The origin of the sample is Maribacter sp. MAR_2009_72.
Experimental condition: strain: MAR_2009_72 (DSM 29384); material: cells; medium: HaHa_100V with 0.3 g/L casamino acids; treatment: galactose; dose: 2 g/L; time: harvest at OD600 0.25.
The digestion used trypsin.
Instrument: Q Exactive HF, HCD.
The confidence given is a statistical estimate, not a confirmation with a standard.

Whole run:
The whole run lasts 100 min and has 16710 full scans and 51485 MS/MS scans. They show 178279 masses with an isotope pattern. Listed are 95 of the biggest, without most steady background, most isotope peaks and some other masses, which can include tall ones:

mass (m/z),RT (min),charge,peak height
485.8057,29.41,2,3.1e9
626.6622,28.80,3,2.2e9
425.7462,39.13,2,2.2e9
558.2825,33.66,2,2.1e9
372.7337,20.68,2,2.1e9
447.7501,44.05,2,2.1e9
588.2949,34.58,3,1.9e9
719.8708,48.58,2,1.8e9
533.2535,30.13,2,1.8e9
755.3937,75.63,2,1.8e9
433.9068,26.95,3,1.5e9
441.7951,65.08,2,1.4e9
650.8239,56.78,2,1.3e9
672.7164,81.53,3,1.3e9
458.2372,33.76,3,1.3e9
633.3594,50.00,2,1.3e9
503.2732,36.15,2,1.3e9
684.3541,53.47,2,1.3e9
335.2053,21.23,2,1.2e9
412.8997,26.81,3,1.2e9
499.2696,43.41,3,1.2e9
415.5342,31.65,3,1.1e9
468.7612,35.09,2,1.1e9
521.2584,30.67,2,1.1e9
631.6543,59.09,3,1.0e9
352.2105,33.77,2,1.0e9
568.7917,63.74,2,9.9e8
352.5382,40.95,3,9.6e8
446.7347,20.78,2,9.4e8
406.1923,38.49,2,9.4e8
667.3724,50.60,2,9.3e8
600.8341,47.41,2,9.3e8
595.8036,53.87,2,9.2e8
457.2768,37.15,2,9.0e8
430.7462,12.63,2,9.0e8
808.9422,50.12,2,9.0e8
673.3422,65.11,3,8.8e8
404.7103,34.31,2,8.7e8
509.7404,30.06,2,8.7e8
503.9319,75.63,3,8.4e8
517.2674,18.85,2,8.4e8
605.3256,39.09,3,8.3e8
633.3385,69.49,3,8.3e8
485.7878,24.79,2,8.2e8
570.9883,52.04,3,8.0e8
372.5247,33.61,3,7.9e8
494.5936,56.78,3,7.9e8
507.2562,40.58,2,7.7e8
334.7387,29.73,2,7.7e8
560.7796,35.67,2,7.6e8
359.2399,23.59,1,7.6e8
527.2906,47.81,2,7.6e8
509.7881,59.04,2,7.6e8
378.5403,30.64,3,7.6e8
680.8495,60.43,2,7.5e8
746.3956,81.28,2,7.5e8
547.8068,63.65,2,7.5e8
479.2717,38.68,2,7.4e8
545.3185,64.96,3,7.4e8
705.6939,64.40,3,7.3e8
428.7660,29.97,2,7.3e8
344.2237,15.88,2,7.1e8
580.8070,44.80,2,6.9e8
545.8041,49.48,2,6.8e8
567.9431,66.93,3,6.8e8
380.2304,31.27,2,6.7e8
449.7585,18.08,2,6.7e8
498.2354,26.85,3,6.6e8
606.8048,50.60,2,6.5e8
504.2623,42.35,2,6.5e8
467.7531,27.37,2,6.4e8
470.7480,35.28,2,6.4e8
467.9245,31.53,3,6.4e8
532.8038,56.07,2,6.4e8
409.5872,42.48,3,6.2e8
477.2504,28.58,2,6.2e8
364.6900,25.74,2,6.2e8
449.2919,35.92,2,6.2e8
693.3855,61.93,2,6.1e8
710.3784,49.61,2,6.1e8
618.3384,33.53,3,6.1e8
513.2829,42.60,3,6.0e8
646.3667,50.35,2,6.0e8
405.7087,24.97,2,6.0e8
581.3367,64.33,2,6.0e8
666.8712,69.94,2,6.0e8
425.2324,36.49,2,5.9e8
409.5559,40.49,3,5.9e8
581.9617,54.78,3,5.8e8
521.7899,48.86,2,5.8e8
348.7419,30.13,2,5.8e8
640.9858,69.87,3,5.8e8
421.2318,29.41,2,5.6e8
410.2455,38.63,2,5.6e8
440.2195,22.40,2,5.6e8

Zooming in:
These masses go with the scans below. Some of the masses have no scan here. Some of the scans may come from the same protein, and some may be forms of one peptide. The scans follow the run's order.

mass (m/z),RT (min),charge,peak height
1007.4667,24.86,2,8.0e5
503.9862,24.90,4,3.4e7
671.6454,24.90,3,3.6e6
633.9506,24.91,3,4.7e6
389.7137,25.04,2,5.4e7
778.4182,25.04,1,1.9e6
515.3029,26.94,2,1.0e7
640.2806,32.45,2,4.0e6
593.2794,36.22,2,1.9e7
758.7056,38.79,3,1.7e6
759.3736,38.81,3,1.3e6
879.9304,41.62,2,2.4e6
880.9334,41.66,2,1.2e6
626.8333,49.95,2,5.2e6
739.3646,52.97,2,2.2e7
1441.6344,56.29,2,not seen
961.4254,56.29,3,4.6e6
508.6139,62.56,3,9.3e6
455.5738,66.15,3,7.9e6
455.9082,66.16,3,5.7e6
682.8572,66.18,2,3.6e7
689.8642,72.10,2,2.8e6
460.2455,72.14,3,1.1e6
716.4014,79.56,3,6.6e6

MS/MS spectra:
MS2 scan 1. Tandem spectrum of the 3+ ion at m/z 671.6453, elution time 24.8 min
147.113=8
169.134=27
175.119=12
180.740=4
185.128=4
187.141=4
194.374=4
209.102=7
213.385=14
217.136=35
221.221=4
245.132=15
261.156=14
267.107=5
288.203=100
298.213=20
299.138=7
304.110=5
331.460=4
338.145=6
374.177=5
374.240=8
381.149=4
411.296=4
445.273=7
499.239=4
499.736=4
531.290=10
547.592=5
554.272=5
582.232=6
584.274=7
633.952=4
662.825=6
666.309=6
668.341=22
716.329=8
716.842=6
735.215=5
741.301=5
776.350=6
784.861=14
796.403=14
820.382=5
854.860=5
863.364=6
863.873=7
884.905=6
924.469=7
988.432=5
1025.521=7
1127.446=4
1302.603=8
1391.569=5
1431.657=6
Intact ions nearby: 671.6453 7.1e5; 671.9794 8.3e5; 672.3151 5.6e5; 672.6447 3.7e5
Likeliest peptide: IMEAHENYTQQHQDIR
ID confidence: secure, 99%
Could also be: nothing close
Protein: Peptidase family M28 (SAMN05192545_1023, A0ABY0U9L1, Maribacter dokdonensis)
Identified fragments:
147.113=8 [unknown]
169.134=27 [unknown]
175.119=12 [y1]
180.740=4 [unknown]
185.128=4 [unknown]
187.141=4 [unknown]
194.374=4 [unknown]
209.102=7 [int(AH)]
213.385=14 [unknown]
217.136=35 [a2]
221.221=4 [unknown]
245.132=15 [b2]
261.156=14 [unknown]
267.107=5 [int(HE)]
288.203=100 [y2]
298.213=20 [unknown]
299.138=7 [unknown]
304.110=5 [unknown]
331.460=4 [unknown]
338.145=6 [int(EAH)]
374.177=5 [b3]
374.240=8 [unknown]
381.149=4 [int(HEN)]
411.296=4 [unknown]
445.273=7 [unknown]
499.239=4 [unknown]
499.736=4 [unknown]
531.290=10 [y4]
547.592=5 [unknown]
554.272=5 [unknown]
582.232=6 [unknown]
584.274=7 [unknown]
633.952=4 [y15(3+)]
662.825=6 [unknown]
666.309=6 [unknown]
668.341=22 [y5]
716.329=8 [y11(2+)]
716.842=6 [unknown]
735.215=5 [unknown]
741.301=5 [unknown]
776.350=6 [y12-NH3(2+)]
784.861=14 [y12(2+)]
796.403=14 [y6]
820.382=5 [y13(2+)]
854.860=5 [b14-NH3(2+)]
863.364=6 [b14(2+)]
863.873=7 [b14(2+)+i]
884.905=6 [y14(2+)]
924.469=7 [y7]
988.432=5 [b8]
1025.521=7 [y8]
1127.446=4 [unknown]
1302.603=8 [y10]
1391.569=5 [unknown]
1431.657=6 [y11]

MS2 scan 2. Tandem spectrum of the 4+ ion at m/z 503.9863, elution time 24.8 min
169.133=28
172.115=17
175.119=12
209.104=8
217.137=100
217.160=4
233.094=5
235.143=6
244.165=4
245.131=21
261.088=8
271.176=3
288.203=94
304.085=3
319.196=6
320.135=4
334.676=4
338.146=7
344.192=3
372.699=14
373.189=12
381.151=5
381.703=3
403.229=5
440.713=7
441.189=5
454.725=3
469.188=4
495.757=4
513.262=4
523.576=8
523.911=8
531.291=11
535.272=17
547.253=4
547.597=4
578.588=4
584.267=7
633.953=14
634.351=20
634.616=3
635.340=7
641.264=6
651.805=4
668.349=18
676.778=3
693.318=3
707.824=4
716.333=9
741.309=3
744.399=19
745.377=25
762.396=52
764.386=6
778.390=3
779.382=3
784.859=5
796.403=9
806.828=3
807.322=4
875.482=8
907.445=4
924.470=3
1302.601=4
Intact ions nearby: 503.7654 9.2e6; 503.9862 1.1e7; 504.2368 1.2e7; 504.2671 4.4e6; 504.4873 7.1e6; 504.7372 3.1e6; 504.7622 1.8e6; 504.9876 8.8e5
The same neutral mass as scan 1, in a different charge state and at about the same time. Recurring here: scan 1's y4, y5, y6, y7, y10, y11(2+), y12(2+) and y15(3+).
Likeliest peptide: IMEAHENYTQQHQDIR
ID confidence: secure, 99%
Could also be: nothing close
Protein: Peptidase family M28 (SAMN05192545_1023, A0ABY0U9L1, Maribacter dokdonensis)
Identified fragments:
169.133=28 [unknown]
172.115=17 [unknown]
175.119=12 [y1]
209.104=8 [int(AH)]
217.137=100 [a2]
217.160=4 [unknown]
233.094=5 [int(ME-CO)]
235.143=6 [unknown]
244.165=4 [unknown]
245.131=21 [b2]
261.088=8 [int(ME)]
271.176=3 [y2-NH3]
288.203=94 [y2]
304.085=3 [unknown]
319.196=6 [unknown]
320.135=4 [int(EAH-H2O)]
334.676=4 [y5(2+)]
338.146=7 [int(EAH)]
344.192=3 [unknown]
372.699=14 [unknown]
373.189=12 [unknown]
381.151=5 [int(HEN)]
381.703=3 [unknown]
403.229=5 [y3]
440.713=7 [unknown]
441.189=5 [unknown]
454.725=3 [unknown]
469.188=4 [int(MEAH)]
495.757=4 [unknown]
513.262=4 [y8(2+)]
523.576=8 [y12(3+)]
523.911=8 [y12(3+)+i]
531.291=11 [y4]
535.272=17 [unknown]
547.253=4 [y13(3+)]
547.597=4 [unknown]
578.588=4 [unknown]
584.267=7 [unknown]
633.953=14 [y15(3+)]
634.351=20 [unknown]
634.616=3 [unknown]
635.340=7 [unknown]
641.264=6 [unknown]
651.805=4 [y10(2+)]
668.349=18 [y5]
676.778=3 [unknown]
693.318=3 [unknown]
707.824=4 [y11-NH3(2+)]
716.333=9 [y11(2+)]
741.309=3 [unknown]
744.399=19 [unknown]
745.377=25 [unknown]
762.396=52 [unknown]
764.386=6 [unknown]
778.390=3 [y6-H2O]
779.382=3 [y6-NH3]
784.859=5 [y12(2+)]
796.403=9 [y6]
806.828=3 [unknown]
807.322=4 [unknown]
875.482=8 [unknown]
907.445=4 [y7-NH3]
924.470=3 [y7]
1302.601=4 [y10]

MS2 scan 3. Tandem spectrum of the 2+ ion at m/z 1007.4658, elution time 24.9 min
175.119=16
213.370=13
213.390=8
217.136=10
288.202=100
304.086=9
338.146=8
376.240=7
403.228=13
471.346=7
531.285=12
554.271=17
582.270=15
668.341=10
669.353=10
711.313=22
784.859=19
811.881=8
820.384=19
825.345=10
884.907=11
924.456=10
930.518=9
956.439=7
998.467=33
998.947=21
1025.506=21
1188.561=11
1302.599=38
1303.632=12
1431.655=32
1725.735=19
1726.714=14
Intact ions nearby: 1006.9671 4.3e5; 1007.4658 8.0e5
Likeliest peptide: IMEAHENYTQQHQDIR via the M+1 peak
ID confidence: secure, 99%
Could also be: nothing close
Protein: Peptidase family M28 (SAMN05192545_1023, A0ABY0U9L1, Maribacter dokdonensis)
Identified fragments:
175.119=16 [y1]
213.370=13 [unknown]
213.390=8 [unknown]
217.136=10 [a2]
288.202=100 [y2]
304.086=9 [unknown]
338.146=8 [int(EAH)]
376.240=7 [unknown]
403.228=13 [y3]
471.346=7 [unknown]
531.285=12 [y4]
554.271=17 [a5]
582.270=15 [b5]
668.341=10 [y5]
669.353=10 [unknown]
711.313=22 [b6]
784.859=19 [y12(2+)]
811.881=8 [y13-NH3(2+)]
820.384=19 [y13(2+)]
825.345=10 [b7]
884.907=11 [y14(2+)]
924.456=10 [y7]
930.518=9 [unknown]
956.439=7 [unknown]
998.467=33 [prec-NH3(2+)]
998.947=21 [unknown]
1025.506=21 [y8]
1188.561=11 [y9]
1302.599=38 [y10]
1303.632=12 [unknown]
1431.655=32 [y11]
1725.735=19 [b14]
1726.714=14 [unknown]

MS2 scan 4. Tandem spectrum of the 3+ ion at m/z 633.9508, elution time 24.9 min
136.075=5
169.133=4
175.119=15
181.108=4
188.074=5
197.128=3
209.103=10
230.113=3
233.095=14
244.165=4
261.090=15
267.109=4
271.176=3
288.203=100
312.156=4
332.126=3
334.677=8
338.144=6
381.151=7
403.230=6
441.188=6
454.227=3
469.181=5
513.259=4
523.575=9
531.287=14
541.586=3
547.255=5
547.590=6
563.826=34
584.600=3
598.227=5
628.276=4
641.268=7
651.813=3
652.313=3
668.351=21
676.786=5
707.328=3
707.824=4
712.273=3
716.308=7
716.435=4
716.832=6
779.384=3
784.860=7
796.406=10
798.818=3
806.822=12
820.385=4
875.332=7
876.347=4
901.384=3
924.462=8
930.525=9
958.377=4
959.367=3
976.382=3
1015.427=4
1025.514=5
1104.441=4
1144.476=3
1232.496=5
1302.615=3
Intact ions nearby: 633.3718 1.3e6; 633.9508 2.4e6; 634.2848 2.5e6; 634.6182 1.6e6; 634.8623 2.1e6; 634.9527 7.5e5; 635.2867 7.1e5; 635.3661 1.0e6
Against scan 1, this peptide measures about 113.08 Da lighter. The two peak together, so the shorter may have broken off the longer in the ion source. Shared peaks include that scan's y4, y5, y6, y7, y8, y10, y12(2+) and y13(2+). Moved by the same mass, divided by the ion's charge: scan 1's b3 to 261.090 (b2 here), b8 to 875.332 (b7 here), b14(2+) to 806.822 (b13(2+) here).
Likeliest peptide: MEAHENYTQQHQDIR
ID confidence: secure, 99%
Could also be: nothing close
Protein: Peptidase family M28 (SAMN05192545_1023, A0ABY0U9L1, Maribacter dokdonensis)
Identified fragments:
136.075=5 [immonium Y]
169.133=4 [unknown]
175.119=15 [y1]
181.108=4 [int(AH-CO)]
188.074=5 [unknown]
197.128=3 [unknown]
209.103=10 [int(AH)]
230.113=3 [int(TQ)]
233.095=14 [a2]
244.165=4 [unknown]
261.090=15 [b2]
267.109=4 [int(HE)]
271.176=3 [y2-NH3]
288.203=100 [y2]
312.156=4 [unknown]
332.126=3 [b3]
334.677=8 [y5(2+)]
338.144=6 [int(EAH)]
381.151=7 [int(HEN)]
403.230=6 [y3]
441.188=6 [a4]
454.227=3 [y7-NH3(2+)]
469.181=5 [b4]
513.259=4 [y8(2+)]
523.575=9 [y12(3+)]
531.287=14 [y4]
541.586=3 [unknown]
547.255=5 [y13(3+)]
547.590=6 [y13(3+)+i]
563.826=34 [unknown]
584.600=3 [unknown]
598.227=5 [b5]
628.276=4 [prec-NH3(3+)]
641.268=7 [unknown]
651.813=3 [y10(2+)]
652.313=3 [y10(2+)+i]
668.351=21 [y5]
676.786=5 [unknown]
707.328=3 [y11-H2O(2+)]
707.824=4 [y11-NH3(2+)]
712.273=3 [b6]
716.308=7 [unknown]
716.435=4 [unknown]
716.832=6 [unknown]
779.384=3 [y6-NH3]
784.860=7 [y12(2+)]
796.406=10 [y6]
798.818=3 [unknown]
806.822=12 [b13(2+)]
820.385=4 [y13(2+)]
875.332=7 [b7]
876.347=4 [unknown]
901.384=3 [unknown]
924.462=8 [y7]
930.525=9 [unknown]
958.377=4 [b8-H2O]
959.367=3 [unknown]
976.382=3 [b8]
1015.427=4 [unknown]
1025.514=5 [y8]
1104.441=4 [b9]
1144.476=3 [unknown]
1232.496=5 [b10]
1302.615=3 [y10]

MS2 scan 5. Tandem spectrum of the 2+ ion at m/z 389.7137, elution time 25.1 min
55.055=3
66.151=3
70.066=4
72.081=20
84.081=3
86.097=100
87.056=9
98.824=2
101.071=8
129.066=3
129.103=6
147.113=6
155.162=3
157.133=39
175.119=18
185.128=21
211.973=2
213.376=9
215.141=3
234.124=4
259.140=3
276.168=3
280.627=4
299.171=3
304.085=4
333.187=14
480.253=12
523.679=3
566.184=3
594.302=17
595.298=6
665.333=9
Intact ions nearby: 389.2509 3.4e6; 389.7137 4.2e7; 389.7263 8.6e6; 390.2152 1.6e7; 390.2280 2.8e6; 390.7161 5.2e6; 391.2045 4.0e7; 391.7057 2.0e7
Likeliest peptide: LANFGTR
ID confidence: secure, 99%
Could also be: nothing close
Protein: Peptidase family M28 (SAMN05192545_1023, A0ABY0U9L1, Maribacter dokdonensis)
Identified fragments:
55.055=3 [unknown]
66.151=3 [unknown]
70.066=4 [unknown]
72.081=20 [unknown]
84.081=3 [unknown]
86.097=100 [immonium L/I]
87.056=9 [immonium N]
98.824=2 [unknown]
101.071=8 [unknown]
129.066=3 [unknown]
129.103=6 [unknown]
147.113=6 [unknown]
155.162=3 [unknown]
157.133=39 [a2]
175.119=18 [y1]
185.128=21 [b2]
211.973=2 [unknown]
213.376=9 [unknown]
215.141=3 [unknown]
234.124=4 [unknown]
259.140=3 [y2-NH3]
276.168=3 [y2]
280.627=4 [unknown]
299.171=3 [b3]
304.085=4 [unknown]
333.187=14 [y3]
480.253=12 [y4]
523.679=3 [unknown]
566.184=3 [unknown]
594.302=17 [y5]
595.298=6 [unknown]
665.333=9 [y6]

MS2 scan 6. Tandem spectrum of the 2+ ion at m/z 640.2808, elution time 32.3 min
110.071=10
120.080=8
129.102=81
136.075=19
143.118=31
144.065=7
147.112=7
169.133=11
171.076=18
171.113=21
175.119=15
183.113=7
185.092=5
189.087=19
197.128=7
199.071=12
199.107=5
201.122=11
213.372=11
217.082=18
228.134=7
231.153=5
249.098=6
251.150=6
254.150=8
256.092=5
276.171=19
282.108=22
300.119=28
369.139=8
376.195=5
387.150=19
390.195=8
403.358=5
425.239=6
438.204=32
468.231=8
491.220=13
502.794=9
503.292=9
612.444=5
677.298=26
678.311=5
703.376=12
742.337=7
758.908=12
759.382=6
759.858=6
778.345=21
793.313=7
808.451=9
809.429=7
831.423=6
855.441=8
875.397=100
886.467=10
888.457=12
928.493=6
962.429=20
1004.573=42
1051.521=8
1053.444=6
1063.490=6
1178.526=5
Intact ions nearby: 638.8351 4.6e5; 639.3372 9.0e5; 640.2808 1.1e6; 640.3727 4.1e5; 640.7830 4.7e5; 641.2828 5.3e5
Likeliest peptide: DTTSPTWDNSR
ID confidence: secure, 99%
Could also be: nothing close
Protein: a variant or close relative of Peptidase family M28 (SAMN05192545_1023, A0ABY0U9L1, Maribacter dokdonensis)
Identified fragments:
110.071=10 [unknown]
120.080=8 [unknown]
129.102=81 [unknown]
136.075=19 [unknown]
143.118=31 [unknown]
144.065=7 [unknown]
147.112=7 [unknown]
169.133=11 [unknown]
171.076=18 [unknown]
171.113=21 [unknown]
175.119=15 [y1]
183.113=7 [unknown]
185.092=5 [unknown]
189.087=19 [a2]
197.128=7 [unknown]
199.071=12 [b2-H2O]
199.107=5 [unknown]
201.122=11 [unknown]
213.372=11 [unknown]
217.082=18 [b2]
228.134=7 [unknown]
231.153=5 [unknown]
249.098=6 [unknown]
251.150=6 [unknown]
254.150=8 [unknown]
256.092=5 [unknown]
276.171=19 [unknown]
282.108=22 [unknown]
300.119=28 [b3-H2O]
369.139=8 [unknown]
376.195=5 [y3]
387.150=19 [b4-H2O]
390.195=8 [unknown]
403.358=5 [unknown]
425.239=6 [unknown]
438.204=32 [y7(2+)]
468.231=8 [unknown]
491.220=13 [y4]
502.794=9 [unknown]
503.292=9 [unknown]
612.444=5 [unknown]
677.298=26 [y5]
678.311=5 [unknown]
703.376=12 [unknown]
742.337=7 [unknown]
758.908=12 [unknown]
759.382=6 [unknown]
759.858=6 [unknown]
778.345=21 [y6]
793.313=7 [unknown]
808.451=9 [unknown]
809.429=7 [unknown]
831.423=6 [unknown]
855.441=8 [unknown]
875.397=100 [y7]
886.467=10 [unknown]
888.457=12 [unknown]
928.493=6 [unknown]
962.429=20 [y8]
1004.573=42 [unknown]
1051.521=8 [unknown]
1053.444=6 [unknown]
1063.490=6 [y9]
1178.526=5 [unknown]

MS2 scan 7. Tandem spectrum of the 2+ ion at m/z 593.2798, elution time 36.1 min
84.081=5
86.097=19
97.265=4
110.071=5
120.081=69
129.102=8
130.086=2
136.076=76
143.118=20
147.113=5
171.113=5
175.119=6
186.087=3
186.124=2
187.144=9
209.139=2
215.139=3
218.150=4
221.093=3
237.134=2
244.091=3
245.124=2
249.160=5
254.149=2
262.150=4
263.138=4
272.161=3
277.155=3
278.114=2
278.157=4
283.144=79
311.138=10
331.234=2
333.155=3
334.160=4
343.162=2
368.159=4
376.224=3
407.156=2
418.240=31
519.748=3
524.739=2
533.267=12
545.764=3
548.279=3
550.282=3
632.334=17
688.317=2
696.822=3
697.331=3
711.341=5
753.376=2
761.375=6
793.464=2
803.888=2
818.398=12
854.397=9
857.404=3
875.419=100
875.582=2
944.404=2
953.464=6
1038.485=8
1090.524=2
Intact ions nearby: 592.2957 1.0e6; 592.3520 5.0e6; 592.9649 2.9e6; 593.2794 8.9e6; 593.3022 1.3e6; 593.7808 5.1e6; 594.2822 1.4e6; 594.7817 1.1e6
Likeliest peptide: FYGGEVDGVSR
ID confidence: secure, 99%
Could also be: nothing close
Protein: Peptidase family M28 (SAMN05192545_1023, A0ABY0U9L1, Maribacter dokdonensis)
Identified fragments:
84.081=5 [unknown]
86.097=19 [unknown]
97.265=4 [unknown]
110.071=5 [unknown]
120.081=69 [immonium F]
129.102=8 [unknown]
130.086=2 [unknown]
136.076=76 [immonium Y]
143.118=20 [unknown]
147.113=5 [unknown]
171.113=5 [unknown]
175.119=6 [y1]
186.087=3 [unknown]
186.124=2 [unknown]
187.144=9 [unknown]
209.139=2 [unknown]
215.139=3 [unknown]
218.150=4 [unknown]
221.093=3 [int(YG)]
237.134=2 [unknown]
244.091=3 [int(GGE)]
245.124=2 [y2-NH3]
249.160=5 [unknown]
254.149=2 [unknown]
262.150=4 [y2]
263.138=4 [unknown]
272.161=3 [unknown]
277.155=3 [unknown]
278.114=2 [int(YGG)]
278.157=4 [unknown]
283.144=79 [a2]
311.138=10 [b2]
331.234=2 [unknown]
333.155=3 [unknown]
334.160=4 [unknown]
343.162=2 [int(GGEV)]
368.159=4 [b3]
376.224=3 [unknown]
407.156=2 [int(YGGE)]
418.240=31 [y4]
519.748=3 [y10(2+)]
524.739=2 [unknown]
533.267=12 [y5]
545.764=3 [unknown]
548.279=3 [unknown]
550.282=3 [unknown]
632.334=17 [y6]
688.317=2 [unknown]
696.822=3 [unknown]
697.331=3 [unknown]
711.341=5 [unknown]
753.376=2 [unknown]
761.375=6 [y7]
793.464=2 [unknown]
803.888=2 [unknown]
818.398=12 [y8]
854.397=9 [unknown]
857.404=3 [y9-H2O]
875.419=100 [y9]
875.582=2 [unknown]
944.404=2 [unknown]
953.464=6 [unknown]
1038.485=8 [y10]
1090.524=2 [unknown]

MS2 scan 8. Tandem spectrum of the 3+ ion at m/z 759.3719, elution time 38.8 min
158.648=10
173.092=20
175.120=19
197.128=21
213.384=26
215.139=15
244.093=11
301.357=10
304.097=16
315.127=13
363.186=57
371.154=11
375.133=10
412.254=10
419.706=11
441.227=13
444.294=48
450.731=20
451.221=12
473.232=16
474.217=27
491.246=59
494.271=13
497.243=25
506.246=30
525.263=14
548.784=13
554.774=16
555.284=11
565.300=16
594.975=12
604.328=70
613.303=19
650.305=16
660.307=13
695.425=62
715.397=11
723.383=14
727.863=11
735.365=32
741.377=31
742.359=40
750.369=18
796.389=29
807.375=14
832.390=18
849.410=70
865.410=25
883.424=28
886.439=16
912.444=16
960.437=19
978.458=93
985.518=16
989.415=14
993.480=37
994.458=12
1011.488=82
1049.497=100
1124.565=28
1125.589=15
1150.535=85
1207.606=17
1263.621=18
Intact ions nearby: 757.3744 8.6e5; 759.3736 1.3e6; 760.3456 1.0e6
Likeliest peptide: VSGLHASSGSQLTAENMIQSEK via the M+2 peak
ID confidence: secure, 99%
Could also be: nothing close
Identified fragments:
158.648=10 [unknown]
173.092=20 [y3-H2O(2+)]
175.120=19 [unknown]
197.128=21 [int(LT-H2O)]
213.384=26 [unknown]
215.139=15 [int(LT)]
244.093=11 [int(EN)]
301.357=10 [unknown]
304.097=16 [unknown]
315.127=13 [int(AEN)]
363.186=57 [y3]
371.154=11 [unknown]
375.133=10 [int(ENM)]
412.254=10 [unknown]
419.706=11 [unknown]
441.227=13 [unknown]
444.294=48 [unknown]
450.731=20 [unknown]
451.221=12 [unknown]
473.232=16 [y4-H2O]
474.217=27 [y4-NH3]
491.246=59 [y4]
494.271=13 [b5]
497.243=25 [b11-H2O(2+)]
506.246=30 [b11(2+)]
525.263=14 [unknown]
548.784=13 [unknown]
554.774=16 [unknown]
555.284=11 [unknown]
565.300=16 [b6]
594.975=12 [unknown]
604.328=70 [y5]
613.303=19 [b13(2+)]
650.305=16 [unknown]
660.307=13 [unknown]
695.425=62 [unknown]
715.397=11 [unknown]
723.383=14 [unknown]
727.863=11 [unknown]
735.365=32 [y6]
741.377=31 [unknown]
742.359=40 [unknown]
750.369=18 [unknown]
796.389=29 [b9]
807.375=14 [unknown]
832.390=18 [y7-NH3]
849.410=70 [y7]
865.410=25 [b10-H2O]
883.424=28 [b10]
886.439=16 [unknown]
912.444=16 [unknown]
960.437=19 [y8-H2O]
978.458=93 [y8]
985.518=16 [unknown]
989.415=14 [unknown]
993.480=37 [b11-H2O]
994.458=12 [b11-NH3]
1011.488=82 [b11]
1049.497=100 [y9]
1124.565=28 [b12]
1125.589=15 [unknown]
1150.535=85 [y10]
1207.606=17 [b13-H2O]
1263.621=18 [y11]

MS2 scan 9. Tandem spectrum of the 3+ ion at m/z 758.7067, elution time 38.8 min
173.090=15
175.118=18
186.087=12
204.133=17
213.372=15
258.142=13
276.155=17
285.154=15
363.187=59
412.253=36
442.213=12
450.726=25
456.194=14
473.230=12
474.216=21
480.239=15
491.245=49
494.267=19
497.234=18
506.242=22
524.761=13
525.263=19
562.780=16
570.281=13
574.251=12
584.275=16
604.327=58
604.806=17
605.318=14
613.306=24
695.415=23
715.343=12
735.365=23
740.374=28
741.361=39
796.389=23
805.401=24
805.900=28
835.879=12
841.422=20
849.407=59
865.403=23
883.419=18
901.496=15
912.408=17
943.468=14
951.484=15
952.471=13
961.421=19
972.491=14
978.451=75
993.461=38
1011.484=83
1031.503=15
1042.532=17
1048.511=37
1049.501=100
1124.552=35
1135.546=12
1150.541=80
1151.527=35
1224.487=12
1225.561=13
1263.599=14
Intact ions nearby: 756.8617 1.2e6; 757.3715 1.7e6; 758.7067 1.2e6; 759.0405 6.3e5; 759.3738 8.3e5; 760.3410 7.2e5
Likeliest peptide: VSGLHASSGSQLTAENMIQSEK
ID confidence: secure, 99%
Could also be: nothing close
Identified fragments:
173.090=15 [y3-H2O(2+)]
175.118=18 [unknown]
186.087=12 [unknown]
204.133=17 [unknown]
213.372=15 [unknown]
258.142=13 [y2-H2O]
276.155=17 [y2]
285.154=15 [unknown]
363.187=59 [y3]
412.253=36 [unknown]
442.213=12 [b10(2+)]
450.726=25 [unknown]
456.194=14 [unknown]
473.230=12 [y4-H2O]
474.216=21 [y4-NH3]
480.239=15 [unknown]
491.245=49 [y4]
494.267=19 [b5]
497.234=18 [b11-H2O(2+)]
506.242=22 [b11(2+)]
524.761=13 [unknown]
525.263=19 [unknown]
562.780=16 [b12(2+)]
570.281=13 [unknown]
574.251=12 [unknown]
584.275=16 [unknown]
604.327=58 [y5]
604.806=17 [b13-NH3(2+)]
605.318=14 [unknown]
613.306=24 [b13(2+)]
695.415=23 [unknown]
715.343=12 [unknown]
735.365=23 [y6]
740.374=28 [unknown]
741.361=39 [unknown]
796.389=23 [b9]
805.401=24 [unknown]
805.900=28 [unknown]
835.879=12 [b17(2+)]
841.422=20 [unknown]
849.407=59 [y7]
865.403=23 [b10-H2O]
883.419=18 [b10]
901.496=15 [unknown]
912.408=17 [unknown]
943.468=14 [unknown]
951.484=15 [unknown]
952.471=13 [unknown]
961.421=19 [y8-NH3]
972.491=14 [unknown]
978.451=75 [y8]
993.461=38 [b11-H2O]
1011.484=83 [b11]
1031.503=15 [unknown]
1042.532=17 [unknown]
1048.511=37 [unknown]
1049.501=100 [y9]
1124.552=35 [b12]
1135.546=12 [unknown]
1150.541=80 [y10]
1151.527=35 [unknown]
1224.487=12 [unknown]
1225.561=13 [unknown]
1263.599=14 [y11]

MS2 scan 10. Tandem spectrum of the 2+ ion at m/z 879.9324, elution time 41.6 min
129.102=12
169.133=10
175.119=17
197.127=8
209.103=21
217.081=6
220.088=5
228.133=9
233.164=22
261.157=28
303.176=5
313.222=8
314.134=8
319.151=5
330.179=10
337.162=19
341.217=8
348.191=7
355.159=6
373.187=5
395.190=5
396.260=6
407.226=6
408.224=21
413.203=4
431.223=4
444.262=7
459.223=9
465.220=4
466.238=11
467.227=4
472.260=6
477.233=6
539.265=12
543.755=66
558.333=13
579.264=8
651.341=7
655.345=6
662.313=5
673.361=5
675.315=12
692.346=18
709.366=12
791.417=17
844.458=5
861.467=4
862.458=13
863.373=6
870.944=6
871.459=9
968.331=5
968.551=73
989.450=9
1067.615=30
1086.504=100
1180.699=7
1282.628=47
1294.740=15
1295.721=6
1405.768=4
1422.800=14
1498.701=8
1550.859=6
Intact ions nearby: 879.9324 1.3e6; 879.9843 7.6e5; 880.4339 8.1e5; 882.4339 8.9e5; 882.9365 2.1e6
Likeliest peptide: IFSEPVPPTETEEQR
ID confidence: secure, 99%
Could also be: nothing close
Protein: Peptidase family M28 (SAMN05192545_1023, A0ABY0U9L1, Maribacter dokdonensis)
Identified fragments:
129.102=12 [unknown]
169.133=10 [int(PV-CO)]
175.119=17 [y1]
197.127=8 [int(PV)]
209.103=21 [unknown]
217.081=6 [int(SE)]
220.088=5 [unknown]
228.133=9 [unknown]
233.164=22 [a2]
261.157=28 [b2]
303.176=5 [y2]
313.222=8 [unknown]
314.134=8 [int(SEP)]
319.151=5 [unknown]
330.179=10 [b3-H2O]
337.162=19 [unknown]
341.217=8 [unknown]
348.191=7 [b3]
355.159=6 [unknown]
373.187=5 [unknown]
395.190=5 [unknown]
396.260=6 [unknown]
407.226=6 [unknown]
408.224=21 [unknown]
413.203=4 [int(SEPV)]
431.223=4 [unknown]
444.262=7 [unknown]
459.223=9 [b4-H2O]
465.220=4 [unknown]
466.238=11 [unknown]
467.227=4 [unknown]
472.260=6 [unknown]
477.233=6 [b4]
539.265=12 [unknown]
543.755=66 [y9(2+)]
558.333=13 [unknown]
579.264=8 [unknown]
651.341=7 [unknown]
655.345=6 [b6-H2O]
662.313=5 [y5]
673.361=5 [b6]
675.315=12 [unknown]
692.346=18 [unknown]
709.366=12 [unknown]
791.417=17 [unknown]
844.458=5 [unknown]
861.467=4 [unknown]
862.458=13 [unknown]
863.373=6 [unknown]
870.944=6 [unknown]
871.459=9 [unknown]
968.331=5 [unknown]
968.551=73 [unknown]
989.450=9 [y8]
1067.615=30 [unknown]
1086.504=100 [y9]
1180.699=7 [unknown]
1282.628=47 [y11]
1294.740=15 [unknown]
1295.721=6 [unknown]
1405.768=4 [unknown]
1422.800=14 [unknown]
1498.701=8 [y13]
1550.859=6 [unknown]

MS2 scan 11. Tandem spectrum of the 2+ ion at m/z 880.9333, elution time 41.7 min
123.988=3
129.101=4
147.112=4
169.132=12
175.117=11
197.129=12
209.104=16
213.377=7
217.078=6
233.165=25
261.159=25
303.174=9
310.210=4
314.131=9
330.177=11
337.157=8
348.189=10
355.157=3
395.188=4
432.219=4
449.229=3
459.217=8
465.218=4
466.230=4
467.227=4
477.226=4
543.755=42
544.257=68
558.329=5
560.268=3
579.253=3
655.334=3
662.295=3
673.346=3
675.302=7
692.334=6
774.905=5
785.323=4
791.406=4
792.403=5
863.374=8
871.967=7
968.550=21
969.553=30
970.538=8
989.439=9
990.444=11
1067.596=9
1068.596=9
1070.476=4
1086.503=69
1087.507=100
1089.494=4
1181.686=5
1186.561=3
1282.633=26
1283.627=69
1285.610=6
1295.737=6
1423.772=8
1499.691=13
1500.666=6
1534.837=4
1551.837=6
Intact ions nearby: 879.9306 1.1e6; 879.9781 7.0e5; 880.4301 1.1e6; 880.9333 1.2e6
Likeliest peptide: IFSEPVPPTETEEQR via the M+2 peak
ID confidence: secure, 99%
Could also be: nothing close
Protein: Peptidase family M28 (SAMN05192545_1023, A0ABY0U9L1, Maribacter dokdonensis)
Identified fragments:
123.988=3 [unknown]
129.101=4 [unknown]
147.112=4 [unknown]
169.132=12 [unknown]
175.117=11 [y1]
197.129=12 [unknown]
209.104=16 [unknown]
213.377=7 [unknown]
217.078=6 [unknown]
233.165=25 [a2]
261.159=25 [b2]
303.174=9 [y2]
310.210=4 [unknown]
314.131=9 [int(SEP)]
330.177=11 [b3-H2O]
337.157=8 [unknown]
348.189=10 [b3]
355.157=3 [unknown]
395.188=4 [unknown]
432.219=4 [y3]
449.229=3 [unknown]
459.217=8 [b4-H2O]
465.218=4 [unknown]
466.230=4 [unknown]
467.227=4 [unknown]
477.226=4 [b4]
543.755=42 [y9(2+)]
544.257=68 [y9(2+)+i]
558.329=5 [unknown]
560.268=3 [unknown]
579.253=3 [unknown]
655.334=3 [b6-H2O]
662.295=3 [y5]
673.346=3 [b6]
675.302=7 [unknown]
692.334=6 [unknown]
774.905=5 [unknown]
785.323=4 [unknown]
791.406=4 [unknown]
792.403=5 [unknown]
863.374=8 [unknown]
871.967=7 [unknown]
968.550=21 [unknown]
969.553=30 [unknown]
970.538=8 [unknown]
989.439=9 [y8]
990.444=11 [y8+i]
1067.596=9 [unknown]
1068.596=9 [unknown]
1070.476=4 [unknown]
1086.503=69 [y9]
1087.507=100 [y9+i]
1089.494=4 [unknown]
1181.686=5 [unknown]
1186.561=3 [unknown]
1282.633=26 [y11]
1283.627=69 [y11+i]
1285.610=6 [unknown]
1295.737=6 [unknown]
1423.772=8 [unknown]
1499.691=13 [unknown]
1500.666=6 [unknown]
1534.837=4 [unknown]
1551.837=6 [unknown]

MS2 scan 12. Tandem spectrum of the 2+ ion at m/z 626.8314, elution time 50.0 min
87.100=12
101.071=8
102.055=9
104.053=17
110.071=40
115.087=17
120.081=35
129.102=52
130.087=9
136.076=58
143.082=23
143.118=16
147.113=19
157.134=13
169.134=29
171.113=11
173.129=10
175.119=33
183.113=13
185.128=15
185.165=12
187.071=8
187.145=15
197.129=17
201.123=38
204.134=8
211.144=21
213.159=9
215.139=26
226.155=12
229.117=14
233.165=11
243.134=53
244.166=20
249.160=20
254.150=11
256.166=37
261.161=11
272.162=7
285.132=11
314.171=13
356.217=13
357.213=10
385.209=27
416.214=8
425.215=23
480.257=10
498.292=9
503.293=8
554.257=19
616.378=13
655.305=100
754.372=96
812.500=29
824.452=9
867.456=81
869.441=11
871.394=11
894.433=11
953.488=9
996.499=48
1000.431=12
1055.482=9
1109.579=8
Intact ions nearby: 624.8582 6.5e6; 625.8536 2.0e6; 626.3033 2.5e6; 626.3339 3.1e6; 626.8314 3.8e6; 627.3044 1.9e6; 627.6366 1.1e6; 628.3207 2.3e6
Likeliest peptide: AALELVTESYR via the M+1 peak
ID confidence: secure, 99%
Could also be: nothing close
Identified fragments:
87.100=12 [unknown]
101.071=8 [unknown]
102.055=9 [immonium E]
104.053=17 [unknown]
110.071=40 [unknown]
115.087=17 [a2]
120.081=35 [unknown]
129.102=52 [unknown]
130.087=9 [unknown]
136.076=58 [immonium Y]
143.082=23 [b2]
143.118=16 [unknown]
147.113=19 [unknown]
157.134=13 [int(AL-CO)]
169.134=29 [unknown]
171.113=11 [unknown]
173.129=10 [int(VT-CO)]
175.119=33 [y1]
183.113=13 [int(VT-H2O)]
185.128=15 [int(AL)]
185.165=12 [int(LV-CO)]
187.071=8 [unknown]
187.145=15 [unknown]
197.129=17 [unknown]
201.123=38 [int(VT)]
204.134=8 [unknown]
211.144=21 [unknown]
213.159=9 [int(LV)]
215.139=26 [int(LE-CO)]
226.155=12 [unknown]
229.117=14 [unknown]
233.165=11 [unknown]
243.134=53 [int(LE)]
244.166=20 [unknown]
249.160=20 [unknown]
254.150=11 [unknown]
256.166=37 [b3]
261.161=11 [unknown]
272.162=7 [unknown]
285.132=11 [unknown]
314.171=13 [int(ALE)]
356.217=13 [int(LEL)]
357.213=10 [a4]
385.209=27 [b4]
416.214=8 [unknown]
425.215=23 [y3]
480.257=10 [unknown]
498.292=9 [b5]
503.293=8 [unknown]
554.257=19 [y4]
616.378=13 [unknown]
655.305=100 [y5]
754.372=96 [y6]
812.500=29 [unknown]
824.452=9 [unknown]
867.456=81 [y7]
869.441=11 [unknown]
871.394=11 [unknown]
894.433=11 [unknown]
953.488=9 [unknown]
996.499=48 [y8]
1000.431=12 [unknown]
1055.482=9 [unknown]
1109.579=8 [y9]

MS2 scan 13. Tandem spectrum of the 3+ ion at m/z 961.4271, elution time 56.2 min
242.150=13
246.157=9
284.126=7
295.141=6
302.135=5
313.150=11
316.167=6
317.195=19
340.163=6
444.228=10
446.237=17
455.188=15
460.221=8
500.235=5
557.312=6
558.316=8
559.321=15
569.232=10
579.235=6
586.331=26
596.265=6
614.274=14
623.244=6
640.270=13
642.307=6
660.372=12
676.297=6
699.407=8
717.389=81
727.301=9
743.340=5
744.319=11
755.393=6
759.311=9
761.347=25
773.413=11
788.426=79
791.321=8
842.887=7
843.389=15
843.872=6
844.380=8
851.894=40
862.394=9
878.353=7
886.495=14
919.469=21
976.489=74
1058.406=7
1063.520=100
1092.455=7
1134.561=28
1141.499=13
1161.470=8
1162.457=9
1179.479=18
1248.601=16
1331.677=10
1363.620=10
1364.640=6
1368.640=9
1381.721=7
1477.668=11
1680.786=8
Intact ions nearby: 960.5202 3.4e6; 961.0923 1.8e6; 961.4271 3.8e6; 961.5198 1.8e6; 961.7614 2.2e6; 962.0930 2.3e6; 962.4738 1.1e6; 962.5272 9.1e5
Likeliest peptide: VSDPTNFTDDSPGANDNASGMAGTLEAAR via the M+1 peak
ID confidence: secure, 99%
Could also be: nothing close
Protein: a variant or close relative of Peptidase family M28 (SAMN05192545_1023, A0ABY0U9L1, Maribacter dokdonensis)
Identified fragments:
242.150=13 [unknown]
246.157=9 [y2]
284.126=7 [b3-H2O]
295.141=6 [int(PTN-H2O)]
302.135=5 [b3]
313.150=11 [int(PTN)]
316.167=6 [unknown]
317.195=19 [y3]
340.163=6 [int(PGAN)]
444.228=10 [unknown]
446.237=17 [y4]
455.188=15 [int(PGAND)]
460.221=8 [int(PTNF)]
500.235=5 [b5]
557.312=6 [unknown]
558.316=8 [unknown]
559.321=15 [y5]
569.232=10 [int(PGANDN)]
579.235=6 [unknown]
586.331=26 [unknown]
596.265=6 [b6-H2O]
614.274=14 [b6]
623.244=6 [unknown]
640.270=13 [unknown]
642.307=6 [unknown]
660.372=12 [y6]
676.297=6 [int(PTNFTD)]
699.407=8 [unknown]
717.389=81 [y7]
727.301=9 [unknown]
743.340=5 [b7-H2O]
744.319=11 [b7-NH3]
755.393=6 [unknown]
759.311=9 [unknown]
761.347=25 [b7]
773.413=11 [unknown]
788.426=79 [y8]
791.321=8 [unknown]
842.887=7 [y18-H2O(2+)]
843.389=15 [y18-NH3(2+)]
843.872=6 [unknown]
844.380=8 [b8-H2O]
851.894=40 [y18(2+)]
862.394=9 [b8]
878.353=7 [unknown]
886.495=14 [unknown]
919.469=21 [y9]
976.489=74 [y10]
1058.406=7 [unknown]
1063.520=100 [y11]
1092.455=7 [b10]
1134.561=28 [y12]
1141.499=13 [unknown]
1161.470=8 [b11-H2O]
1162.457=9 [b11-NH3]
1179.479=18 [b11]
1248.601=16 [y13]
1331.677=10 [unknown]
1363.620=10 [y14]
1364.640=6 [unknown]
1368.640=9 [unknown]
1381.721=7 [unknown]
1477.668=11 [y15]
1680.786=8 [unknown]

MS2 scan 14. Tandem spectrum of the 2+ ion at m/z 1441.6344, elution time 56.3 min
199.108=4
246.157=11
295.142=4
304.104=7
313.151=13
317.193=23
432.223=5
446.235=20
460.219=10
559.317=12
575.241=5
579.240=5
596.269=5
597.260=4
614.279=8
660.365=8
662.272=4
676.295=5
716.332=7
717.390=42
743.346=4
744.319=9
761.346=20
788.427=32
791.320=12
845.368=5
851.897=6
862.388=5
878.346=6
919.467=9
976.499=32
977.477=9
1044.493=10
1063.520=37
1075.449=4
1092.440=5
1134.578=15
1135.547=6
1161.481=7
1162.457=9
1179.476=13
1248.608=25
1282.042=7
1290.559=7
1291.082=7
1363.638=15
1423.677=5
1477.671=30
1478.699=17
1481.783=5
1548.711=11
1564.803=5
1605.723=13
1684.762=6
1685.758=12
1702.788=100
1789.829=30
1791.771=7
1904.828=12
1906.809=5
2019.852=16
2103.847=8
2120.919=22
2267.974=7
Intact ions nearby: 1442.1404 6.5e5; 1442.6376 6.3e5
Likeliest peptide: VSDPTNFTDDSPGANDNASGMAGTLEAAR via the M+1 peak
ID confidence: secure, 99%
Could also be: nothing close
Protein: a variant or close relative of Peptidase family M28 (SAMN05192545_1023, A0ABY0U9L1, Maribacter dokdonensis)
Identified fragments:
199.108=4 [int(PT)]
246.157=11 [y2]
295.142=4 [int(PTN-H2O)]
304.104=7 [unknown]
313.151=13 [int(PTN)]
317.193=23 [y3]
432.223=5 [unknown]
446.235=20 [y4]
460.219=10 [int(PTNF)]
559.317=12 [y5]
575.241=5 [unknown]
579.240=5 [unknown]
596.269=5 [b6-H2O]
597.260=4 [b6-NH3]
614.279=8 [b6]
660.365=8 [y6]
662.272=4 [unknown]
676.295=5 [int(PTNFTD)]
716.332=7 [unknown]
717.390=42 [y7]
743.346=4 [b7-H2O]
744.319=9 [b7-NH3]
761.346=20 [b7]
788.427=32 [y8]
791.320=12 [unknown]
845.368=5 [b8-NH3]
851.897=6 [y18(2+)]
862.388=5 [b8]
878.346=6 [unknown]
919.467=9 [y9]
976.499=32 [y10]
977.477=9 [unknown]
1044.493=10 [unknown]
1063.520=37 [y11]
1075.449=4 [unknown]
1092.440=5 [b10]
1134.578=15 [y12]
1135.547=6 [unknown]
1161.481=7 [b11-H2O]
1162.457=9 [b11-NH3]
1179.476=13 [b11]
1248.608=25 [y13]
1282.042=7 [y26-NH3(2+)]
1290.559=7 [y26(2+)]
1291.082=7 [unknown]
1363.638=15 [y14]
1423.677=5 [unknown]
1477.671=30 [y15]
1478.699=17 [unknown]
1481.783=5 [unknown]
1548.711=11 [y16]
1564.803=5 [unknown]
1605.723=13 [y17]
1684.762=6 [y18-H2O]
1685.758=12 [y18-NH3]
1702.788=100 [y18]
1789.829=30 [y19]
1791.771=7 [unknown]
1904.828=12 [y20]
1906.809=5 [unknown]
2019.852=16 [y21]
2103.847=8 [y22-NH3]
2120.919=22 [y22]
2267.974=7 [y23]

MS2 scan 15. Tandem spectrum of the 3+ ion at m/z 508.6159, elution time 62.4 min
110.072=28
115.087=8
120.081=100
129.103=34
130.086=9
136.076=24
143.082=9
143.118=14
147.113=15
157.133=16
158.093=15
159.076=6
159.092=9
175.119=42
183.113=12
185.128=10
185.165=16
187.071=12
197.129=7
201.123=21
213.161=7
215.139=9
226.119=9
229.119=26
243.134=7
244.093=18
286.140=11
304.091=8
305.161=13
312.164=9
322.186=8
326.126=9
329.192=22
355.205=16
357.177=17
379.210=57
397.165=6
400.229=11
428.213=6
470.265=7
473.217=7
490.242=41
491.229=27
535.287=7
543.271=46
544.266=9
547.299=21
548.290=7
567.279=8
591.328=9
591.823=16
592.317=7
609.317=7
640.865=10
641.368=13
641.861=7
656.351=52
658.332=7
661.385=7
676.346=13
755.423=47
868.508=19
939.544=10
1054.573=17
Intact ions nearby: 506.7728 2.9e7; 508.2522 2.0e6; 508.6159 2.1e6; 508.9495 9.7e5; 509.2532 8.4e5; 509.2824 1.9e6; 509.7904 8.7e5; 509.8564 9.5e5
Likeliest peptide: IDAGLDAIVLGMHAK
ID confidence: secure, 99%
Could also be: nothing close
Identified fragments:
110.072=28 [immonium H]
115.087=8 [unknown]
120.081=100 [unknown]
129.103=34 [y1-H2O]
130.086=9 [y1-NH3]
136.076=24 [unknown]
143.082=9 [unknown]
143.118=14 [unknown]
147.113=15 [y1]
157.133=16 [unknown]
158.093=15 [unknown]
159.076=6 [unknown]
159.092=9 [unknown]
175.119=42 [unknown]
183.113=12 [unknown]
185.128=10 [unknown]
185.165=16 [unknown]
187.071=12 [unknown]
197.129=7 [unknown]
201.123=21 [a2]
213.161=7 [unknown]
215.139=9 [unknown]
226.119=9 [unknown]
229.119=26 [b2]
243.134=7 [unknown]
244.093=18 [int(DAG)]
286.140=11 [int(GLD)]
304.091=8 [unknown]
305.161=13 [unknown]
312.164=9 [unknown]
322.186=8 [unknown]
326.126=9 [int(GMH)]
329.192=22 [unknown]
355.205=16 [y3]
357.177=17 [b4]
379.210=57 [unknown]
397.165=6 [int(GMHA)]
400.229=11 [unknown]
428.213=6 [unknown]
470.265=7 [b5]
473.217=7 [unknown]
490.242=41 [unknown]
491.229=27 [unknown]
535.287=7 [unknown]
543.271=46 [y5]
544.266=9 [unknown]
547.299=21 [unknown]
548.290=7 [unknown]
567.279=8 [b6-H2O]
591.328=9 [unknown]
591.823=16 [unknown]
592.317=7 [unknown]
609.317=7 [unknown]
640.865=10 [unknown]
641.368=13 [unknown]
641.861=7 [unknown]
656.351=52 [y6]
658.332=7 [unknown]
661.385=7 [unknown]
676.346=13 [unknown]
755.423=47 [y7]
868.508=19 [y8]
939.544=10 [y9]
1054.573=17 [y10]

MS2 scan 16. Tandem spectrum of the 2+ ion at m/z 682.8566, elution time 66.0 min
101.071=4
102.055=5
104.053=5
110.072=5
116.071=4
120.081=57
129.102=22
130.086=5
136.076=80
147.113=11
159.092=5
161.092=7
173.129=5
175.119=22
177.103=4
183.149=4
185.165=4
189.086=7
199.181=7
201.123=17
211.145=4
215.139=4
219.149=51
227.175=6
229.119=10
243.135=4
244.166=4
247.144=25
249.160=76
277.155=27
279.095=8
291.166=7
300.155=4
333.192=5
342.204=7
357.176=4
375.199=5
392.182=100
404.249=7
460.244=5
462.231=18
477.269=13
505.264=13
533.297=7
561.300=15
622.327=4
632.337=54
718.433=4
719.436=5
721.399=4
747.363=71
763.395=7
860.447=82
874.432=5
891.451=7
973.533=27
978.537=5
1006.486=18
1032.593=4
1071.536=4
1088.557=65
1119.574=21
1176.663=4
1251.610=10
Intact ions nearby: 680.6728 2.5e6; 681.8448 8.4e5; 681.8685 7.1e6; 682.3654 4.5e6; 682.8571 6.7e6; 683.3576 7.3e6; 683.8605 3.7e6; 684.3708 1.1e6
Likeliest peptide: IYDIIDAVSAER
ID confidence: secure, 99%
Could also be: nothing close
Protein: Peptidase family M28 (SAMN05192545_1023, A0ABY0U9L1, Maribacter dokdonensis)
Identified fragments:
101.071=4 [unknown]
102.055=5 [immonium E]
104.053=5 [unknown]
110.072=5 [unknown]
116.071=4 [unknown]
120.081=57 [unknown]
129.102=22 [unknown]
130.086=5 [unknown]
136.076=80 [immonium Y]
147.113=11 [unknown]
159.092=5 [unknown]
161.092=7 [unknown]
173.129=5 [unknown]
175.119=22 [y1]
177.103=4 [unknown]
183.149=4 [unknown]
185.165=4 [unknown]
189.086=7 [unknown]
199.181=7 [int(II-CO)]
201.123=17 [int(DI-CO)]
211.145=4 [unknown]
215.139=4 [unknown]
219.149=51 [unknown]
227.175=6 [int(II)]
229.119=10 [int(DI)]
243.135=4 [unknown]
244.166=4 [unknown]
247.144=25 [unknown]
249.160=76 [a2]
277.155=27 [b2]
279.095=8 [int(YD)]
291.166=7 [unknown]
300.155=4 [int(IDA)]
333.192=5 [unknown]
342.204=7 [int(DII)]
357.176=4 [unknown]
375.199=5 [y3]
392.182=100 [b3]
404.249=7 [unknown]
460.244=5 [unknown]
462.231=18 [y4]
477.269=13 [a4]
505.264=13 [b4]
533.297=7 [unknown]
561.300=15 [y5]
622.327=4 [unknown]
632.337=54 [y6]
718.433=4 [unknown]
719.436=5 [unknown]
721.399=4 [unknown]
747.363=71 [y7]
763.395=7 [unknown]
860.447=82 [y8]
874.432=5 [unknown]
891.451=7 [unknown]
973.533=27 [y9]
978.537=5 [unknown]
1006.486=18 [unknown]
1032.593=4 [unknown]
1071.536=4 [y10-NH3]
1088.557=65 [y10]
1119.574=21 [unknown]
1176.663=4 [unknown]
1251.610=10 [unknown]

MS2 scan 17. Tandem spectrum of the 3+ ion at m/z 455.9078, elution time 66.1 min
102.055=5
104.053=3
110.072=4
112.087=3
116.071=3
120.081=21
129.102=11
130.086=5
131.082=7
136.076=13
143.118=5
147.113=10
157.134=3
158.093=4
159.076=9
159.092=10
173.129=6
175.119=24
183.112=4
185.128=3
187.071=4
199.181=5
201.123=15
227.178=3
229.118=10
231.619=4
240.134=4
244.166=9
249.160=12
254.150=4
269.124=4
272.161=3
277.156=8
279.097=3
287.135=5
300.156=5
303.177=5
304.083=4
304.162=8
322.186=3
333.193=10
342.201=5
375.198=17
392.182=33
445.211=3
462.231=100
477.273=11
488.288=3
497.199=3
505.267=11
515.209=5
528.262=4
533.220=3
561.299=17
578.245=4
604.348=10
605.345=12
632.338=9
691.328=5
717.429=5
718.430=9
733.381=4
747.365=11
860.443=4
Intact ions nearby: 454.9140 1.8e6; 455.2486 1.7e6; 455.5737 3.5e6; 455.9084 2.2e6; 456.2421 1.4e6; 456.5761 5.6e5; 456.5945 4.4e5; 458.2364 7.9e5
Likeliest peptide: IYDIIDAVSAER via the M+1 peak
ID confidence: secure, 99%
Could also be: nothing close
Protein: Peptidase family M28 (SAMN05192545_1023, A0ABY0U9L1, Maribacter dokdonensis)
Identified fragments:
102.055=5 [immonium E]
104.053=3 [unknown]
110.072=4 [unknown]
112.087=3 [immonium R-NH3]
116.071=3 [unknown]
120.081=21 [unknown]
129.102=11 [unknown]
130.086=5 [unknown]
131.082=7 [int(SA-CO)]
136.076=13 [immonium Y]
143.118=5 [unknown]
147.113=10 [unknown]
157.134=3 [unknown]
158.093=4 [y1-NH3]
159.076=9 [int(SA)]
159.092=10 [unknown]
173.129=6 [unknown]
175.119=24 [y1]
183.112=4 [unknown]
185.128=3 [unknown]
187.071=4 [int(DA)]
199.181=5 [int(II-CO)]
201.123=15 [int(DI-CO)]
227.178=3 [int(II)]
229.118=10 [int(DI)]
231.619=4 [y4(2+)]
240.134=4 [unknown]
244.166=9 [unknown]
249.160=12 [a2]
254.150=4 [unknown]
269.124=4 [unknown]
272.161=3 [unknown]
277.156=8 [b2]
279.097=3 [int(YD)]
287.135=5 [y2-NH3]
300.156=5 [int(IDA)]
303.177=5 [unknown]
304.083=4 [unknown]
304.162=8 [y2]
322.186=3 [unknown]
333.193=10 [unknown]
342.201=5 [int(DII)]
375.198=17 [y3]
392.182=33 [b3]
445.211=3 [y4-NH3]
462.231=100 [y4]
477.273=11 [a4]
488.288=3 [unknown]
497.199=3 [unknown]
505.267=11 [b4]
515.209=5 [unknown]
528.262=4 [unknown]
533.220=3 [unknown]
561.299=17 [y5]
578.245=4 [unknown]
604.348=10 [unknown]
605.345=12 [unknown]
632.338=9 [y6]
691.328=5 [unknown]
717.429=5 [unknown]
718.430=9 [unknown]
733.381=4 [b6]
747.365=11 [y7]
860.443=4 [y8]

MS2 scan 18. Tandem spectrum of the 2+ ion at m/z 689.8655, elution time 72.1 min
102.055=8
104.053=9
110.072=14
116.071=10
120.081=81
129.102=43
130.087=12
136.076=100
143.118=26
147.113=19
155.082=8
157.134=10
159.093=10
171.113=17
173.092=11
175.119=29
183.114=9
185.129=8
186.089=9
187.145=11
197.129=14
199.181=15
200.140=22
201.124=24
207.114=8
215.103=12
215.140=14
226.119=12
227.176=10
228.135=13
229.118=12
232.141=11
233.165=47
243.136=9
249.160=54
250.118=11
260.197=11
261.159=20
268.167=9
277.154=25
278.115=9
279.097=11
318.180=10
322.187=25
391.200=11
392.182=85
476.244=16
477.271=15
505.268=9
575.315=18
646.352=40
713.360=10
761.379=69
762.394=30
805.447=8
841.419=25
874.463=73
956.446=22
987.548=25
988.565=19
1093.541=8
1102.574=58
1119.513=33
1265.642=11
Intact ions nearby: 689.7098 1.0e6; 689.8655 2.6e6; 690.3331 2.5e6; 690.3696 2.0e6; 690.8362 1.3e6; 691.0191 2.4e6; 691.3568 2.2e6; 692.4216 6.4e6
Against scan 16, this peptide measures about 14.02 Da heavier. Shared peaks include that scan's b2, b3, b4 and y1. Shifted by that mass: that scan's y4 to 476.244, y5 to 575.315, y6 to 646.352, y7 to 761.379, y8 to 874.463.
Likeliest peptide: IYDIIDAVSAE[+14.0157]R
ID confidence: probable, 90%
Could also be: nothing close
Protein: Peptidase family M28 (SAMN05192545_1023, A0ABY0U9L1, Maribacter dokdonensis)
Identified fragments:
102.055=8 [unknown]
104.053=9 [unknown]
110.072=14 [unknown]
116.071=10 [unknown]
120.081=81 [unknown]
129.102=43 [unknown]
130.087=12 [unknown]
136.076=100 [immonium Y]
143.118=26 [int(AV-CO)]
147.113=19 [unknown]
155.082=8 [unknown]
157.134=10 [unknown]
159.093=10 [unknown]
171.113=17 [int(AV)]
173.092=11 [unknown]
175.119=29 [y1]
183.114=9 [unknown]
185.129=8 [unknown]
186.089=9 [unknown]
187.145=11 [unknown]
197.129=14 [unknown]
199.181=15 [int(II-CO)]
200.140=22 [unknown]
201.124=24 [int(DI-CO)]
207.114=8 [unknown]
215.103=12 [int(AE[+14.0157])]
215.140=14 [unknown]
226.119=12 [unknown]
227.176=10 [int(II)]
228.135=13 [unknown]
229.118=12 [int(DI)]
232.141=11 [unknown]
233.165=47 [unknown]
243.136=9 [unknown]
249.160=54 [a2]
250.118=11 [unknown]
260.197=11 [unknown]
261.159=20 [unknown]
268.167=9 [unknown]
277.154=25 [b2]
278.115=9 [unknown]
279.097=11 [int(YD)]
318.180=10 [y2]
322.187=25 [unknown]
391.200=11 [unknown]
392.182=85 [b3]
476.244=16 [y4]
477.271=15 [a4]
505.268=9 [b4]
575.315=18 [y5]
646.352=40 [y6]
713.360=10 [unknown]
761.379=69 [y7]
762.394=30 [unknown]
805.447=8 [unknown]
841.419=25 [unknown]
874.463=73 [y8]
956.446=22 [unknown]
987.548=25 [y9]
988.565=19 [unknown]
1093.541=8 [unknown]
1102.574=58 [y10]
1119.513=33 [unknown]
1265.642=11 [y11]

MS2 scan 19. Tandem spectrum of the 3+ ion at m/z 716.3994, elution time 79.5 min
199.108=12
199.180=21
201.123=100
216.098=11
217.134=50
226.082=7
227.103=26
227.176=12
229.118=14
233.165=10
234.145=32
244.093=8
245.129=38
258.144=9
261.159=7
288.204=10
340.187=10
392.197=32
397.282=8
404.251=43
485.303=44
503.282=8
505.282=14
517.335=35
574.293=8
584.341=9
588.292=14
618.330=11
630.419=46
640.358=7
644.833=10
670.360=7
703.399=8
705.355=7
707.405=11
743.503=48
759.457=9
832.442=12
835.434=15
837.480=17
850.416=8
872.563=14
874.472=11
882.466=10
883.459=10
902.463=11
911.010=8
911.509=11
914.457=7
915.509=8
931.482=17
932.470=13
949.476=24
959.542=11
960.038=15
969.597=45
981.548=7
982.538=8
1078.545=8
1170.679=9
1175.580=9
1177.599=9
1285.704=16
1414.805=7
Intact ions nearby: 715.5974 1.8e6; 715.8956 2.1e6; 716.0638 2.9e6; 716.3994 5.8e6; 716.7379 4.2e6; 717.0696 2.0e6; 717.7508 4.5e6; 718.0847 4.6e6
Likeliest peptide: DIPFFLKDSNPEILIGISK via the M+1 peak
ID confidence: secure, 99%
Could also be: nothing close
Identified fragments:
199.108=12 [int(PE-CO)]
199.180=21 [int(IL-CO)]
201.123=100 [a2]
216.098=11 [unknown]
217.134=50 [int(PF-CO)]
226.082=7 [unknown]
227.103=26 [int(PE)]
227.176=12 [int(IL)]
229.118=14 [b2]
233.165=10 [int(FL-CO)]
234.145=32 [y2]
244.093=8 [unknown]
245.129=38 [int(PF)]
258.144=9 [int(GIS)]
261.159=7 [int(FL)]
288.204=10 [unknown]
340.187=10 [int(PEI)]
392.197=32 [int(PFF)]
397.282=8 [int(ILIG)]
404.251=43 [y4]
485.303=44 [y9(2+)]
503.282=8 [unknown]
505.282=14 [int(IPFF)]
517.335=35 [y5]
574.293=8 [unknown]
584.341=9 [unknown]
588.292=14 [unknown]
618.330=11 [unknown]
630.419=46 [y6]
640.358=7 [unknown]
644.833=10 [unknown]
670.360=7 [unknown]
703.399=8 [unknown]
705.355=7 [unknown]
707.405=11 [y13(2+)]
743.503=48 [y7]
759.457=9 [unknown]
832.442=12 [unknown]
835.434=15 [unknown]
837.480=17 [y15(2+)]
850.416=8 [unknown]
872.563=14 [unknown]
874.472=11 [unknown]
882.466=10 [unknown]
883.459=10 [unknown]
902.463=11 [unknown]
911.010=8 [y16(2+)]
911.509=11 [y16(2+)+i]
914.457=7 [unknown]
915.509=8 [unknown]
931.482=17 [unknown]
932.470=13 [unknown]
949.476=24 [unknown]
959.542=11 [y17(2+)]
960.038=15 [y17(2+)+i]
969.597=45 [y9]
981.548=7 [unknown]
982.538=8 [unknown]
1078.545=8 [unknown]
1170.679=9 [y11]
1175.580=9 [unknown]
1177.599=9 [b10]
1285.704=16 [y12]
1414.805=7 [unknown]

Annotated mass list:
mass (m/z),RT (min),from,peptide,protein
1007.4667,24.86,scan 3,IMEAHENYTQQHQDIR via the M+1 peak,Peptidase family M28 (A0ABY0U9L1)
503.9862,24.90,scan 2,IMEAHENYTQQHQDIR,Peptidase family M28 (A0ABY0U9L1)
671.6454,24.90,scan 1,IMEAHENYTQQHQDIR,Peptidase family M28 (A0ABY0U9L1)
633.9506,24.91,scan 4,MEAHENYTQQHQDIR,Peptidase family M28 (A0ABY0U9L1)
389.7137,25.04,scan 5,LANFGTR,Peptidase family M28 (A0ABY0U9L1)
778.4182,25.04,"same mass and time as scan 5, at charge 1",LANFGTR,Peptidase family M28 (A0ABY0U9L1)
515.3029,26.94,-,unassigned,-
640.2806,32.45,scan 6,DTTSPTWDNSR,a variant or close relative of Peptidase family M28 (A0ABY0U9L1)
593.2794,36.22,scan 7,FYGGEVDGVSR,Peptidase family M28 (A0ABY0U9L1)
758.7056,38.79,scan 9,VSGLHASSGSQLTAENMIQSEK,-
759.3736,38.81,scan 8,VSGLHASSGSQLTAENMIQSEK via the M+2 peak,-
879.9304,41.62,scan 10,IFSEPVPPTETEEQR,Peptidase family M28 (A0ABY0U9L1)
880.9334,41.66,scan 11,IFSEPVPPTETEEQR via the M+2 peak,Peptidase family M28 (A0ABY0U9L1)
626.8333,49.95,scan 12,AALELVTESYR via the M+1 peak,-
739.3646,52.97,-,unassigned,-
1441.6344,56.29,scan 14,VSDPTNFTDDSPGANDNASGMAGTLEAAR via the M+1 peak,a variant or close relative of Peptidase family M28 (A0ABY0U9L1)
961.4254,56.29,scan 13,VSDPTNFTDDSPGANDNASGMAGTLEAAR via the M+1 peak,a variant or close relative of Peptidase family M28 (A0ABY0U9L1)
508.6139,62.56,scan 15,IDAGLDAIVLGMHAK,-
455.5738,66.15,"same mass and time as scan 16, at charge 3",IYDIIDAVSAER,Peptidase family M28 (A0ABY0U9L1)
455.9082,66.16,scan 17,IYDIIDAVSAER via the M+1 peak,Peptidase family M28 (A0ABY0U9L1)
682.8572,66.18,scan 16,IYDIIDAVSAER,Peptidase family M28 (A0ABY0U9L1)
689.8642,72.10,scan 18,IYDIIDAVSAE[+14.0157]R,Peptidase family M28 (A0ABY0U9L1)
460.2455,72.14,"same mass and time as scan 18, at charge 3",IYDIIDAVSAE[+14.0157]R,Peptidase family M28 (A0ABY0U9L1)
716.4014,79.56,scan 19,DIPFFLKDSNPEILIGISK via the M+1 peak,-

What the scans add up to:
- Scans 1, 2, 3, 4, 5, 6, 7, 10, 11, 13, 14, 16, 17 and 18: 8 peptides of Peptidase family M28 (SAMN05192545_1023, A0ABY0U9L1, Maribacter dokdonensis) or of its close relatives.